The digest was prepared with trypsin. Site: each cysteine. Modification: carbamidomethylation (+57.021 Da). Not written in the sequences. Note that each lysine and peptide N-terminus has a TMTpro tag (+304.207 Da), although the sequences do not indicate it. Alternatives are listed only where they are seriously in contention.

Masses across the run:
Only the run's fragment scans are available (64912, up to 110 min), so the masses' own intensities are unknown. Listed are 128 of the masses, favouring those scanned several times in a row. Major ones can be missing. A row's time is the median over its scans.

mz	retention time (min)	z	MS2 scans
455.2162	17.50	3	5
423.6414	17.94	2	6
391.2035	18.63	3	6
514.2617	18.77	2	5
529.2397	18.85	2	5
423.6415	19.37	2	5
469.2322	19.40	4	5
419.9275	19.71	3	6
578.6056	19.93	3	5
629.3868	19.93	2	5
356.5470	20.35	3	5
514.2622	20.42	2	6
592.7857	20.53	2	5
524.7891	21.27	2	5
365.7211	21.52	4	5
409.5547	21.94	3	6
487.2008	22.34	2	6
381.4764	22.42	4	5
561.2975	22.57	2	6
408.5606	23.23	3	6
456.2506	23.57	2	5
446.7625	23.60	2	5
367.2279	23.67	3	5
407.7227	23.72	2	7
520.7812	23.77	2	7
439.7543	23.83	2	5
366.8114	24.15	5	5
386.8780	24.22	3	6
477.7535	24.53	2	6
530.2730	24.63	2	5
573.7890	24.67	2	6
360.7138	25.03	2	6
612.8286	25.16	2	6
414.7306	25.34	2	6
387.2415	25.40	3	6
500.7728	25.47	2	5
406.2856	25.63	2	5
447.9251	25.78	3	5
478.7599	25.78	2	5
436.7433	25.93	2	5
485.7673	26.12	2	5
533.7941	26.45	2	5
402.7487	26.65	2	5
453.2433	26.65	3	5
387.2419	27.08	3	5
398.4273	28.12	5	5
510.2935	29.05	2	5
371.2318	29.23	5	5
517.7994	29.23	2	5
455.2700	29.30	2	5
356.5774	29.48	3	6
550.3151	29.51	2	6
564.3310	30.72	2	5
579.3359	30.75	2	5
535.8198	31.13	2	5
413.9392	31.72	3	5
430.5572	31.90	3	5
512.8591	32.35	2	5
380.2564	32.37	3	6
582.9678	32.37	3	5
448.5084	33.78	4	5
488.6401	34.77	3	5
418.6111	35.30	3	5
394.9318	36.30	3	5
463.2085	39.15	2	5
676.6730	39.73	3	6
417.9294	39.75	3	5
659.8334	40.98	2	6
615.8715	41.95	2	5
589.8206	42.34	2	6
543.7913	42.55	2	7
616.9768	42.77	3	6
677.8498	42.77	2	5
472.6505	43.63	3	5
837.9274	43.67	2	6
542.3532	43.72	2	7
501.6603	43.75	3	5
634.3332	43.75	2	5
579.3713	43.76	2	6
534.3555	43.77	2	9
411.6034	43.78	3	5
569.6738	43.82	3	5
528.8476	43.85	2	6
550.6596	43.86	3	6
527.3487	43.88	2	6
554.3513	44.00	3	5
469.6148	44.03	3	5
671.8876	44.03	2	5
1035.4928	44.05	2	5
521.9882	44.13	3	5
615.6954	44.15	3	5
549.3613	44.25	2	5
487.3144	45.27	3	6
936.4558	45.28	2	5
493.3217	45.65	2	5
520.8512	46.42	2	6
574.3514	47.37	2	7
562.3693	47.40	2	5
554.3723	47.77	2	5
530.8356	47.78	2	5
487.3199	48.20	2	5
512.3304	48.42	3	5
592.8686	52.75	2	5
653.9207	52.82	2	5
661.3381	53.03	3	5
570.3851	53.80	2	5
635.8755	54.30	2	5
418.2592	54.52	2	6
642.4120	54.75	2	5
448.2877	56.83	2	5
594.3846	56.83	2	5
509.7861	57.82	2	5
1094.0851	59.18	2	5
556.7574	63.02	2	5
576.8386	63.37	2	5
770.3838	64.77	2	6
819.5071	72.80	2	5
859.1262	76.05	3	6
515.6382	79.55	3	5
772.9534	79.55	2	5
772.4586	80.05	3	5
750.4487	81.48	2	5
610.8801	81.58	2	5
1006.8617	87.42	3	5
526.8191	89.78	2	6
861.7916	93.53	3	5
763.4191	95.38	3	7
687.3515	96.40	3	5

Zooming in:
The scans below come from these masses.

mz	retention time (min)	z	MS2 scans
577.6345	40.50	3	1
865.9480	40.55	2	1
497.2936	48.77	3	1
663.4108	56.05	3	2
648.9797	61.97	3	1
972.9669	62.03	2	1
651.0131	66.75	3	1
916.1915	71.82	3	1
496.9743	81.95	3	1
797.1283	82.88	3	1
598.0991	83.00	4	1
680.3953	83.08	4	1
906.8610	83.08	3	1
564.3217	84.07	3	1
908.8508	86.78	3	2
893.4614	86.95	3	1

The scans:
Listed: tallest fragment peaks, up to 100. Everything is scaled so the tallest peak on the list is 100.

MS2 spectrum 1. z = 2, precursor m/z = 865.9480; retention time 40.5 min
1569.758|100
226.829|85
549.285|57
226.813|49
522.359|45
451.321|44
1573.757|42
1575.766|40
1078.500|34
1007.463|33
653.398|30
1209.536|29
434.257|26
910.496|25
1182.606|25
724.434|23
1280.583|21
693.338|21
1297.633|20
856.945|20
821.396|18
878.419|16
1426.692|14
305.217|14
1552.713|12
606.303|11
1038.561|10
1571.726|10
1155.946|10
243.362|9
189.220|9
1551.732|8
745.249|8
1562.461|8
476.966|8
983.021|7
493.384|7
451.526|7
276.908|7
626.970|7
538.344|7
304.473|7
Assignments:
451.321 → y1 +K
522.359 → y2 +A
653.398 → y3 +M
724.434 → y4 +A
910.496 → y6 +GE
1038.561 → y7 +Q
1182.606 → y9 +GS
1297.633 → y10 +D
434.257 → b1 +E
549.285 → b2 +D
606.303 → b3 +G
693.338 → b4 +S
821.396 → b5 +Q
878.419 → b6 +G
1007.463 → b7 +E
1078.500 → b8 +A
1209.536 → b9 +M
1280.583 → b10 +A
856.945 → precursor-H2O^2
305.217 → whole tag
Candidates, best first:
#1 EDGSQGEAMAK [99%]

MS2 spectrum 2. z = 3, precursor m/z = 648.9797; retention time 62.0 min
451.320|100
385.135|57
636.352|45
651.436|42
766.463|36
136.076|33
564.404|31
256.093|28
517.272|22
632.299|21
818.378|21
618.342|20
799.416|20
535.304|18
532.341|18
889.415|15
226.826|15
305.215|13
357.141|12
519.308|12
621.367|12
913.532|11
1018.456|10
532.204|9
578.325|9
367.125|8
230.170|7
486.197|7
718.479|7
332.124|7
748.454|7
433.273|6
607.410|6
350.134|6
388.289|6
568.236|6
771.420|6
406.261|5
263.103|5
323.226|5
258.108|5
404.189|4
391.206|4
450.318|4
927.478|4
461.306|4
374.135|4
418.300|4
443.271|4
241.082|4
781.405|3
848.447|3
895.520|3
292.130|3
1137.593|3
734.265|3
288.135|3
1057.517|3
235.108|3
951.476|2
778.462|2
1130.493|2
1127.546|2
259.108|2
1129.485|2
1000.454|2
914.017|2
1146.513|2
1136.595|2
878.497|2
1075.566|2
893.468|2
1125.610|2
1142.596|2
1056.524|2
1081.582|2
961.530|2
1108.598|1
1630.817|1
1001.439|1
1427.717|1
Assignments:
404.189 → y3 +NDR
517.272 → y4 +L
632.299 → y5 +D
818.378 → y6 +W
889.415 → y7 +A
1018.456 → y8 +E
1146.513 → y9 +Q
406.261 → b1 +T
535.304 → b2 +E
636.352 → b3 +T
799.416 → b4 +Y
927.478 → b5 +Q
1056.524 → b6 +E
1127.546 → b7 +A
1000.454 → y8-H2O
1001.439 → y8-NH3
1129.485 → y9-NH3
618.342 → b3-H2O
781.405 → b4-H2O
771.420 → a4
136.076 → immonium Y
305.215 → whole tag
1130.493 → y9-NH3 M+1
Candidates, best first:
#1 TETYQEAWDLNDR [99%]

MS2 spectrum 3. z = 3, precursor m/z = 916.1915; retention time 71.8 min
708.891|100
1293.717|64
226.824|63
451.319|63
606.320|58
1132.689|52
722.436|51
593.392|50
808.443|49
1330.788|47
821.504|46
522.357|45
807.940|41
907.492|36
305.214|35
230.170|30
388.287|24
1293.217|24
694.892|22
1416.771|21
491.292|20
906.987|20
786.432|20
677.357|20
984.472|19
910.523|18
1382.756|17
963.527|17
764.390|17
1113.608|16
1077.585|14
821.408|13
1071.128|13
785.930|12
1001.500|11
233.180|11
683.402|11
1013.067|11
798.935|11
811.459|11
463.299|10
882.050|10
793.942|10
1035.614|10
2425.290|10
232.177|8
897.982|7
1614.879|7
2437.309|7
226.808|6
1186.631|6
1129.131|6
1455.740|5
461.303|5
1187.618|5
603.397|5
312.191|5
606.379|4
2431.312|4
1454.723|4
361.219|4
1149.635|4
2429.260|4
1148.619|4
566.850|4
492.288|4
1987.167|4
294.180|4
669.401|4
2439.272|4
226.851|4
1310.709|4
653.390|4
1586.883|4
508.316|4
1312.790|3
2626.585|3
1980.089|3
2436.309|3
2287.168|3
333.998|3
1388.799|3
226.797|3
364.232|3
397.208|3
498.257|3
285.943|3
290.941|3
Assignments:
451.319 → y1 +K
522.357 → y2 +A
593.392 → y3 +A
722.436 → y4 +E
821.504 → y5 +V
1132.689 → y8 +PTI
566.850 → y8^2
1330.788 → y10 +PT
882.050 → y11^2 +K
1035.614 → y14^2 +SGY
1071.128 → y15^2 +A
491.292 → b1 +W
606.320 → b2 +D
677.357 → b3 +A
764.390 → b4 +S
821.408 → b5 +G
984.472 → b6 +Y
1416.771 → b7 +K
708.891 → b7^2
1614.879 → b9 +PT
807.940 → b9^2
906.987 → b11^2 +PT
963.527 → b12^2 +I
1013.067 → b13^2 +V
1077.585 → b14^2 +E
1148.619 → b16^2 +AA
798.935 → b9-H2O^2
897.982 → b11-H2O^2
463.299 → a1
1586.883 → a9
294.180 → int PTI-H2O
312.191 → int PTI
397.208 → int PTPT
653.390 → int GYK
305.214 → whole tag
808.443 → b9^2 M+1
907.492 → b11^2 M+1
Candidates, best first:
#1 WDASGYKPTPTIVEAAK [99%]

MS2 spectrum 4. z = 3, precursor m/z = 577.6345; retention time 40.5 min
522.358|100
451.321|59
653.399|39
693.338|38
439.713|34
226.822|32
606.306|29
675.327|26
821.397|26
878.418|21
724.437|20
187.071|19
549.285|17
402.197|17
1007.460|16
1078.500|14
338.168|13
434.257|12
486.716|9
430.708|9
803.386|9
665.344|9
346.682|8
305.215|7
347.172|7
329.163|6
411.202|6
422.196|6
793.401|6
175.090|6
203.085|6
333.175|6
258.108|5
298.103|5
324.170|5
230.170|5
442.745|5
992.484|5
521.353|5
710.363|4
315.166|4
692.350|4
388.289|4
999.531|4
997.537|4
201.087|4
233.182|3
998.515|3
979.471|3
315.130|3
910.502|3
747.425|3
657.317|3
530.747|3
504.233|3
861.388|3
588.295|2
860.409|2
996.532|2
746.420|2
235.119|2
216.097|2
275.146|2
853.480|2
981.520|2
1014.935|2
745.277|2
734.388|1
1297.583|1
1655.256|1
Same neutral mass as scan 1, in a different charge state and at about the same time. Shared peaks include scan 1's b6, b7, b8, y1, y2, y3, y4 and y6.
Assignments:
451.321 → y1 +K
522.358 → y2 +A
653.399 → y3 +M
724.437 → y4 +A
853.480 → y5 +E
910.502 → y6 +G
434.257 → b1 +E
549.285 → b2 +D
606.306 → b3 +G
693.338 → b4 +S
821.397 → b5 +Q
878.418 → b6 +G
1007.460 → b7 +E
1078.500 → b8 +A
588.295 → b3-H2O
675.327 → b4-H2O
803.386 → b5-H2O
860.409 → b6-H2O
861.388 → b6-NH3
665.344 → a4
793.401 → a5
979.471 → a7
175.090 → int AM-CO
187.071 → int GE
201.087 → int EA
203.085 → int AM
216.097 → int SQ
258.108 → int GEA
315.130 → int QGE
305.215 → whole tag
Candidates, best first:
#1 EDGSQGEAMAK [99%]

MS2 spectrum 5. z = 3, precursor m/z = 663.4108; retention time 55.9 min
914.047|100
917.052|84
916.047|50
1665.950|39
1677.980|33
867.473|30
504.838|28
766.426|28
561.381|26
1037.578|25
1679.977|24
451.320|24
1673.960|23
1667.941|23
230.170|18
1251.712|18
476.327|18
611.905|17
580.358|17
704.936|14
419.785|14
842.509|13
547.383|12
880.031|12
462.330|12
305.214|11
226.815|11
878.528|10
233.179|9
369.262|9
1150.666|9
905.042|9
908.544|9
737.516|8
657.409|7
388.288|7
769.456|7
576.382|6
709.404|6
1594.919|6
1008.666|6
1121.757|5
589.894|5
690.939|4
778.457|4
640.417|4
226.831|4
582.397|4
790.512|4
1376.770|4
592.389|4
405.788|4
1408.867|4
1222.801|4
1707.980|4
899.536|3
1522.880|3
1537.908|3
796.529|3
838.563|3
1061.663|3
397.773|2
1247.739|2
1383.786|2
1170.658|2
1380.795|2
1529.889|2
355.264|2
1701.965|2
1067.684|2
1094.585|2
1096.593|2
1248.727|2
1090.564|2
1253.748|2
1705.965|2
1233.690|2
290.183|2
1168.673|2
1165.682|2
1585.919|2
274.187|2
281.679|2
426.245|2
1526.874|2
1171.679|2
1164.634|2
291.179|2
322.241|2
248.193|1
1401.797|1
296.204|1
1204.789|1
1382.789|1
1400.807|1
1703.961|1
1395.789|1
Assignments:
451.320 → y1 +K
580.358 → y2 +E
709.404 → y3 +E
766.426 → y4 +G
867.473 → y5 +T
1037.578 → y7 +GL
1150.666 → y8 +L
1251.712 → y9 +T
737.516 → b1 +K
369.262 → b1^2
838.563 → b2 +T
419.785 → b2^2
476.327 → b3^2 +L
1008.666 → b4 +G
504.838 → b4^2
1121.757 → b5 +L
561.381 → b5^2
1222.801 → b6 +T
611.905 → b6^2
640.417 → b7^2 +G
1408.867 → b8 +E
704.936 → b8^2
1537.908 → b9 +E
769.456 → b9^2
281.679 → y2-H2O^2
1233.690 → y9-H2O
1204.789 → b6-H2O
657.409 → precursor-H2O^3
305.214 → whole tag
Candidates, best first:
#1 KTLGLTGEEK [99%]

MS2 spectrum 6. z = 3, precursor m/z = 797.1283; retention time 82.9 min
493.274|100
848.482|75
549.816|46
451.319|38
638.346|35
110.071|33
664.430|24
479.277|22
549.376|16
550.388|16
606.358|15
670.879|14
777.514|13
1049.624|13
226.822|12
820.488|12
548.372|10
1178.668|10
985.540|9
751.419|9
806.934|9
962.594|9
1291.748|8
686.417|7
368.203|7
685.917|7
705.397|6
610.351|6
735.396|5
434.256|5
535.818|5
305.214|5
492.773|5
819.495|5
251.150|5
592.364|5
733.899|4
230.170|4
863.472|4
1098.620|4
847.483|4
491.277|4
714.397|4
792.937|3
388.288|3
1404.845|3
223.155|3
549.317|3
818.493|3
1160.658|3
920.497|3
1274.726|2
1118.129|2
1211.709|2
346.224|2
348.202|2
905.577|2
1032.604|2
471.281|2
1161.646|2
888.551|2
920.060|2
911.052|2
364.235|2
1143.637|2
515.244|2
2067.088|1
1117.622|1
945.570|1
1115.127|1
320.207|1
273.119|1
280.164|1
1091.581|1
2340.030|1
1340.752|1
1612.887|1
Assignments:
451.319 → y1 +K
550.388 → y2 +V
664.430 → y3 +N
777.514 → y4 +L
905.577 → y5 +Q
962.594 → y6 +G
1049.624 → y7 +S
1178.668 → y8 +E
1291.748 → y9 +I
1404.845 → y10 +L
434.256 → b1 +E
491.277 → b2 +G
638.346 → b3 +F
735.396 → b4 +P
848.482 → b5 +L
985.540 → b6 +H
493.274 → b6^2
1098.620 → b7 +L
549.816 → b7^2
1211.709 → b8 +I
606.358 → b8^2
1340.752 → b9 +E
670.879 → b9^2
714.397 → b10^2 +S
806.934 → b12^2 +GQ
863.472 → b13^2 +L
920.497 → b14^2 +N
888.551 → y5-NH3
945.570 → y6-NH3
1032.604 → y7-NH3
1160.658 → y8-H2O
1161.646 → y8-NH3
1274.726 → y9-NH3
705.397 → b10-H2O^2
733.899 → b11-H2O^2
610.351 → a3
820.488 → a5
223.155 → int LH-CO
251.150 → int LH
273.119 → int SGQ
348.202 → int PLH
364.235 → int LHL
110.071 → immonium H
305.214 → whole tag
Candidates, best first:
#1 EGFPLHLIESGQLNVK [99%]

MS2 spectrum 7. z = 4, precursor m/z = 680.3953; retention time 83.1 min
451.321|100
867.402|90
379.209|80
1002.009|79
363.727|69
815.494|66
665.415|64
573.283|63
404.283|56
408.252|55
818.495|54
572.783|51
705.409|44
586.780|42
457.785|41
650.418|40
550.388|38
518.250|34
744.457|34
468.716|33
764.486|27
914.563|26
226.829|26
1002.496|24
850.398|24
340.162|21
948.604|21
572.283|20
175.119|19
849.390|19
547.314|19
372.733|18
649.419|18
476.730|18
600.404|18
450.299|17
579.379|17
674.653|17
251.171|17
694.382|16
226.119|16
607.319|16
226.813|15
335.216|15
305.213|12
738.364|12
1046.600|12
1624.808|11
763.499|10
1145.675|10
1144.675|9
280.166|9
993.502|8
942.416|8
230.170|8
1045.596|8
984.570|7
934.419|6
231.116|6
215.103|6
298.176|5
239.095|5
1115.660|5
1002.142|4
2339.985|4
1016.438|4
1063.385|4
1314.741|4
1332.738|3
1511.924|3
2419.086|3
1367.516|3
Assignments:
451.321 → y1 +K
550.388 → y2 +V
665.415 → y3 +D
764.486 → y4 +V
948.604 → y6 +AL
404.283 → b1 +V
600.404 → b3 +PV
744.457 → b5 +SG
815.494 → b6 +A
914.563 → b7 +V
1045.596 → b8 +M
1144.675 → b9 +V
1314.741 → b11-H2O
340.162 → int PQN
305.213 → whole tag
1145.675 → b9 M+1
Candidates, best first:
#1 VPVSGAVMVSTPQNVALVDVK [99%]
Likely co-fragmented peptide: ESAIIPSLYIAQK/3 at m/z 681.08, with y2 579.379, y3 650.418, b4 705.409, y4 763.499, b5 818.495, b8 1115.660

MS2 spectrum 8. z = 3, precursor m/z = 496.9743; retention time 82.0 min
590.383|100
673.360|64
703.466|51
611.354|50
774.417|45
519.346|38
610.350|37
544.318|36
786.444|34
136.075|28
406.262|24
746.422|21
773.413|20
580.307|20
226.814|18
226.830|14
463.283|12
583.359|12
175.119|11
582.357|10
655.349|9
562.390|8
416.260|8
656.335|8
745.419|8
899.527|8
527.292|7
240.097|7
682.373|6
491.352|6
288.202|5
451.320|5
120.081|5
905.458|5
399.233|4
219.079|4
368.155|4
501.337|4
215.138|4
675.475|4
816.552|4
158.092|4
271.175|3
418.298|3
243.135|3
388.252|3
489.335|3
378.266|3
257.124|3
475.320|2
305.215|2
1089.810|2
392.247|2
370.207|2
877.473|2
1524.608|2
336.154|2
Assignments:
175.119 → y1 +R
288.202 → y2 +L
416.260 → y3 +Q
544.318 → y4 +Q
673.360 → y5 +E
786.444 → y6 +L
899.527 → y7 +L
406.262 → b1 +T
519.346 → b2 +L
590.383 → b3 +A
703.466 → b4 +L
816.552 → b5 +L
158.092 → y1-NH3
271.175 → y2-NH3
399.233 → y3-NH3
527.292 → y4-NH3
655.349 → y5-H2O
656.335 → y5-NH3
501.337 → b2-H2O
378.266 → a1
491.352 → a2
562.390 → a3
675.475 → a4
215.138 → int LE-CO
243.135 → int LE
257.124 → int QQ
370.207 → int QQL
305.215 → whole tag
Candidates, best first:
#1 TLALLEQQLR [99%]

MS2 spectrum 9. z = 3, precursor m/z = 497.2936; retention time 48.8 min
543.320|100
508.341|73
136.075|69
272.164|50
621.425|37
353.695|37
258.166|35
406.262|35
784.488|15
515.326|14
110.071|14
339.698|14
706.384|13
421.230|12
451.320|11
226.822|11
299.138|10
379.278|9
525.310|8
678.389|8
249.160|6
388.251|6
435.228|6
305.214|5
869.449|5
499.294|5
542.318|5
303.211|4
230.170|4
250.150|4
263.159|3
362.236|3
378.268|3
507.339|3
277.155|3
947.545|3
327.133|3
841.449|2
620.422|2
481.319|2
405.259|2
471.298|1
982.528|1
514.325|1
Assignments:
451.320 → y1 +K
508.341 → y2 +G
621.425 → y3 +I
784.488 → y4 +Y
947.545 → y5 +Y
406.262 → b1 +T
543.320 → b2 +H
272.164 → b2^2
706.384 → b3 +Y
353.695 → b3^2
869.449 → b4 +Y
435.228 → b4^2
982.528 → b5 +I
525.310 → b2-H2O
263.159 → b2-H2O^2
378.268 → a1
515.326 → a2
678.389 → a3
841.449 → a4
249.160 → int YI-CO
277.155 → int YI
299.138 → int YY-CO
327.133 → int YY
110.071 → immonium H
136.075 → immonium Y
305.214 → whole tag
Candidates, best first:
#1 THYYIGK [99%]

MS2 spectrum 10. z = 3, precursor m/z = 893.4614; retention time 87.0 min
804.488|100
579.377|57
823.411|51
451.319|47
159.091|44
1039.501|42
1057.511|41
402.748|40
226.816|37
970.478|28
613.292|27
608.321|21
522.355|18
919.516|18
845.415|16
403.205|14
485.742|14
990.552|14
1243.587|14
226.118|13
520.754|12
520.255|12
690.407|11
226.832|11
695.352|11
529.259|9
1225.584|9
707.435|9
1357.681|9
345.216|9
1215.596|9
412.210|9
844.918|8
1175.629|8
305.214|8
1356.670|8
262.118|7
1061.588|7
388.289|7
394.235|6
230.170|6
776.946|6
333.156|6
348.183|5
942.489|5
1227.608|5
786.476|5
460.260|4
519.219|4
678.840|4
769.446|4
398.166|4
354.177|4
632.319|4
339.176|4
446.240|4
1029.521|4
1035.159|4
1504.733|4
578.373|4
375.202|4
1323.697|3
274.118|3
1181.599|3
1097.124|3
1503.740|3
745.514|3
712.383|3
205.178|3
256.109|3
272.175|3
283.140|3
Assignments:
451.319 → y1 +K
522.355 → y2 +A
579.377 → y3 +G
707.435 → y4 +Q
804.488 → y5 +P
402.748 → y5^2
919.516 → y6 +D
460.260 → y6^2
990.552 → y7 +A
1061.588 → y8 +A
1175.629 → y9 +N
608.321 → b3 +STD
695.352 → b4 +S
823.411 → b5 +Q
970.478 → b6 +F
1057.511 → b7 +S
1243.587 → b8 +W
1356.670 → b9 +L
1503.740 → b10 +F
690.407 → y4-NH3
394.235 → y5-NH3^2
1039.501 → b7-H2O
1225.584 → b8-H2O
942.489 → a6
1029.521 → a7
1215.596 → a8
226.118 → int PQ
256.109 → int SW-H2O
262.118 → int FN
274.118 → int SW
283.140 → int PQG
333.156 → int FNA
354.177 → int PQGA
375.202 → int LFN
398.166 → int DPQG
446.240 → int LFNA
159.091 → immonium W
305.214 → whole tag
1357.681 → b9 M+1
1504.733 → b10 M+1
Candidates, best first:
#1 STDSQFSWLFNAADPQGAK [99%]

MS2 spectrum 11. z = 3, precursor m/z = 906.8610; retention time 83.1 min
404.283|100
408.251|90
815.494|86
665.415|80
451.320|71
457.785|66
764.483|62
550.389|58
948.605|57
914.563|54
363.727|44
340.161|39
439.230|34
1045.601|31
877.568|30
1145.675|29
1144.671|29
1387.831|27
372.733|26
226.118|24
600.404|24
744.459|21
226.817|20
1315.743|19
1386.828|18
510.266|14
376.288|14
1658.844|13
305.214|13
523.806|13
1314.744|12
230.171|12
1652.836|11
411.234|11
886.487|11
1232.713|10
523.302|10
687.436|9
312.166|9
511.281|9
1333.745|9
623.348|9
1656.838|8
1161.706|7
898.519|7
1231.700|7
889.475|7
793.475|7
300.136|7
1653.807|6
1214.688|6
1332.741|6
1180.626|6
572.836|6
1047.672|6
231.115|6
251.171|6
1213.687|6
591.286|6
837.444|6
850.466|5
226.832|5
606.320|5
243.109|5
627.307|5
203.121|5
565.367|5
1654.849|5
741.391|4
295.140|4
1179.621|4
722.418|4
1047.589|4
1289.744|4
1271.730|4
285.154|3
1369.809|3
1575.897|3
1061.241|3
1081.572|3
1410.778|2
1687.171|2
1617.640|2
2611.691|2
The same neutral mass as scan 7, in a different charge state and at about the same time. Recurring here: that scan's b7, b8, b9, y1, y2, y3, y4 and y6.
Assignments:
451.320 → y1 +K
550.389 → y2 +V
665.415 → y3 +D
764.483 → y4 +V
877.568 → y5 +L
948.605 → y6 +A
1047.672 → y7 +V
1161.706 → y8 +N
1386.828 → y10 +PQ
404.283 → b1 +V
600.404 → b3 +PV
687.436 → b4 +S
744.459 → b5 +G
815.494 → b6 +A
914.563 → b7 +V
1045.601 → b8 +M
1144.671 → b9 +V
1231.700 → b10 +S
1332.741 → b11 +T
1369.809 → y10-NH3
1213.687 → b10-H2O
1314.744 → b11-H2O
376.288 → a1
203.121 → int VM-CO
226.118 → int PQ
231.115 → int VM
243.109 → int QN
285.154 → int NVA
340.161 → int PQN
439.230 → int PQNV
510.266 → int PQNVA
623.348 → int PQNVAL
305.214 → whole tag
1145.675 → b9 M+1
1214.688 → b10-H2O M+1
1232.713 → b10 M+1
1315.743 → b11-H2O M+1
1333.745 → b11 M+1
1387.831 → y10 M+1
Candidates, best first:
#1 VPVSGAVMVSTPQNVALVDVK [99%]

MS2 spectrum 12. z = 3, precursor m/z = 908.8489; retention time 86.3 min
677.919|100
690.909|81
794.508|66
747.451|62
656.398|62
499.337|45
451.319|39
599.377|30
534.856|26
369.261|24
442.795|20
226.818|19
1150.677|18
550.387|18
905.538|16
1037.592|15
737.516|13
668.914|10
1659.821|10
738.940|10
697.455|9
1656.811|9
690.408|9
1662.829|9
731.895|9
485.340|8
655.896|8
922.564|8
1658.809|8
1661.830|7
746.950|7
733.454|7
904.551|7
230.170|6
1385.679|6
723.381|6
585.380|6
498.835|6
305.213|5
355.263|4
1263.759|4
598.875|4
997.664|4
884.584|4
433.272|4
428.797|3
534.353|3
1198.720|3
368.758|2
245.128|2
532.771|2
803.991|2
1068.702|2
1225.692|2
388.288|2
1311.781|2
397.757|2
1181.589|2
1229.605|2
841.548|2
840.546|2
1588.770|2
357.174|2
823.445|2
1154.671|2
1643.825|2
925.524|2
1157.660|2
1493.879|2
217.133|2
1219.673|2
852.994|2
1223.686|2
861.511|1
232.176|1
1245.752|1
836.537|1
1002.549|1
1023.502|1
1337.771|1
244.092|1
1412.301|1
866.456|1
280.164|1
Assignments: none made
Candidates, best first: none found

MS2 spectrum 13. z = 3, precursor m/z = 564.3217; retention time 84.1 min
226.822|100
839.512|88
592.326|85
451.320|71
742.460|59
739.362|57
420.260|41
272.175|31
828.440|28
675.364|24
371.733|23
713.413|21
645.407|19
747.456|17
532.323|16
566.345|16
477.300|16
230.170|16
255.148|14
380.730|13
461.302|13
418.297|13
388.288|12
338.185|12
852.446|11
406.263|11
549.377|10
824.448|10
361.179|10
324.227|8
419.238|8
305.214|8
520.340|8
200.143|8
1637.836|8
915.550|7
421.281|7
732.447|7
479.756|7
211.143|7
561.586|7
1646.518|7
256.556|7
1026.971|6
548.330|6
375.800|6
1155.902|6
Assignments:
272.175 → y2 +PR
419.238 → y3 +F
532.323 → y4 +L
645.407 → y5 +L
742.460 → y6 +P
371.733 → y6^2
839.512 → y7 +P
420.260 → y7^2
406.263 → b1 +T
477.300 → b2 +A
592.326 → b3 +D
739.362 → b4 +M(+15.99)
852.446 → b5 +I
255.148 → y2-NH3
675.364 → b4-CH4SO
824.448 → a5
211.143 → int IP
324.227 → int PLL
421.281 → int IPPL
305.214 → whole tag
Candidates, best first:
#1 TADM(+15.99)IPPLLFPR [99%]

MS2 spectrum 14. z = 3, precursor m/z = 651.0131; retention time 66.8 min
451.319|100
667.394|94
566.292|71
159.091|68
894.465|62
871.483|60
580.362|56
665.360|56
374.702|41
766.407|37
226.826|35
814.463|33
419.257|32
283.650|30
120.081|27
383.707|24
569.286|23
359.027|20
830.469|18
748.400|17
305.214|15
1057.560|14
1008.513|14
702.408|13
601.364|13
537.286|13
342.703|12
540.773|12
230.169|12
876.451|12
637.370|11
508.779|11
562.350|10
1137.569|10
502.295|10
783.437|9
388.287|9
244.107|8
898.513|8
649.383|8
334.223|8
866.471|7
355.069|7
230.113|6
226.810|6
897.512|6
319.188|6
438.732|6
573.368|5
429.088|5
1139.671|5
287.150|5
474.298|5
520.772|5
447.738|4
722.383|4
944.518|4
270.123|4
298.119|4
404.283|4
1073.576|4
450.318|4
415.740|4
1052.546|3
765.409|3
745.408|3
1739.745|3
Assignments:
451.319 → y1 +K
580.362 → y2 +E
667.394 → y3 +S
814.463 → y4 +F
871.483 → y5 +G
1057.560 → y6 +W
419.257 → b1 +N
566.292 → b2 +M(+15.99)
665.360 → b3 +V
766.407 → b4 +T
894.465 → b5 +Q
1137.569 → b7 +WG
562.350 → y2-H2O
649.383 → y3-H2O
520.772 → y6-NH3^2
502.295 → b2-CH4SO
601.364 → b3-CH4SO
702.408 → b4-CH4SO
748.400 → b4-H2O
830.469 → b5-CH4SO
876.451 → b5-H2O
1073.576 → b7-CH4SO
637.370 → a3
866.471 → a5
230.113 → int TQ
244.107 → int WG
120.081 → immonium F
159.091 → immonium W
305.214 → whole tag
Candidates, best first:
#1 NM(+15.99)VTQWGFSEK [99%]

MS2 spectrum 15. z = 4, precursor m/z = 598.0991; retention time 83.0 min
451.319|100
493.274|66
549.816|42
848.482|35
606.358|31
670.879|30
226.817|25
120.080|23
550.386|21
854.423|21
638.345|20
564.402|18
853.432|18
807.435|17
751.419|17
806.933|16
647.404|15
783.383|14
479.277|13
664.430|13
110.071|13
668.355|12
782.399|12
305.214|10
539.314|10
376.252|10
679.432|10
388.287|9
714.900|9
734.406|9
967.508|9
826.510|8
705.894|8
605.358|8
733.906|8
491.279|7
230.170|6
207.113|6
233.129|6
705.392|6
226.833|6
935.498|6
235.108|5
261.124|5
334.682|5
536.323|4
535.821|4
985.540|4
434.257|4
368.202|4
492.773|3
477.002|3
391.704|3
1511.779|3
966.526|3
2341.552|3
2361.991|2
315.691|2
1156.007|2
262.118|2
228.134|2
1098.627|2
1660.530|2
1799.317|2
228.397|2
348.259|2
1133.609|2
Same neutral mass as scan 6, at another charge and at about the same time. Recurring here: scan 6's b7, b7^2, b8^2, b9^2, b12^2, y1, y2 and y3.
Assignments:
451.319 → y1 +K
550.386 → y2 +V
664.430 → y3 +N
434.257 → b1 +E
491.279 → b2 +G
638.345 → b3 +F
848.482 → b5 +PL
985.540 → b6 +H
493.274 → b6^2
1098.627 → b7 +L
549.816 → b7^2
606.358 → b8^2 +I
670.879 → b9^2 +E
806.933 → b12^2 +SGQ
647.404 → y3-NH3
705.392 → b10-H2O^2
733.906 → b11-H2O^2
228.134 → int LN
110.071 → immonium H
120.080 → immonium F
305.214 → whole tag
705.894 → b10-H2O^2 M+1
734.406 → b11-H2O^2 M+1
807.435 → b12^2 M+1
Candidates, best first:
#1 EGFPLHLIESGQLNVK [99%]

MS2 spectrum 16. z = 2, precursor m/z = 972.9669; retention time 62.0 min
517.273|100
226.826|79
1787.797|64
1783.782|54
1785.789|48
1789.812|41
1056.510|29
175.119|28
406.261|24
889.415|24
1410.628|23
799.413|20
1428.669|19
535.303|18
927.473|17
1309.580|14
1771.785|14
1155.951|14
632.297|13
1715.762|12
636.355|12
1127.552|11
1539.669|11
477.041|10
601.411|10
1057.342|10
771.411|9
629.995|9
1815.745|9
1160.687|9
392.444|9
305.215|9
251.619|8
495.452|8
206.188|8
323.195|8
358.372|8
The same neutral mass as scan 2, at another charge and at about the same time. The peaks in common include scan 2's b3, b4, b5, b6, b7, y4, y5 and y7.
Assignments:
175.119 → y1 +R
517.273 → y4 +LND
632.297 → y5 +D
889.415 → y7 +AW
1309.580 → y10 +YQE
1410.628 → y11 +T
1539.669 → y12 +E
406.261 → b1 +T
535.303 → b2 +E
636.355 → b3 +T
799.413 → b4 +Y
927.473 → b5 +Q
1056.510 → b6 +E
1127.552 → b7 +A
1428.669 → b9 +WD
305.215 → whole tag
Candidates, best first:
#1 TETYQEAWDLNDR [99%]

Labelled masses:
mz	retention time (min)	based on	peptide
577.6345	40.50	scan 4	EDGSQGEAMAK
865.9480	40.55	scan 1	EDGSQGEAMAK
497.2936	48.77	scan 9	THYYIGK
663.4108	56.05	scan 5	KTLGLTGEEK
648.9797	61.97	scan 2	TETYQEAWDLNDR
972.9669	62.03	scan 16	TETYQEAWDLNDR
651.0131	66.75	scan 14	NM(+15.99)VTQWGFSEK
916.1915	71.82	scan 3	WDASGYKPTPTIVEAAK
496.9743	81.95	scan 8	TLALLEQQLR
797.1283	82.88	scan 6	EGFPLHLIESGQLNVK
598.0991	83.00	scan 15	EGFPLHLIESGQLNVK
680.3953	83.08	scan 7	VPVSGAVMVSTPQNVALVDVK
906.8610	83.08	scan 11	VPVSGAVMVSTPQNVALVDVK
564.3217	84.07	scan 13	TADM(+15.99)IPPLLFPR
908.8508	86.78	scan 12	not assigned
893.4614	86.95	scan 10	STDSQFSWLFNAADPQGAK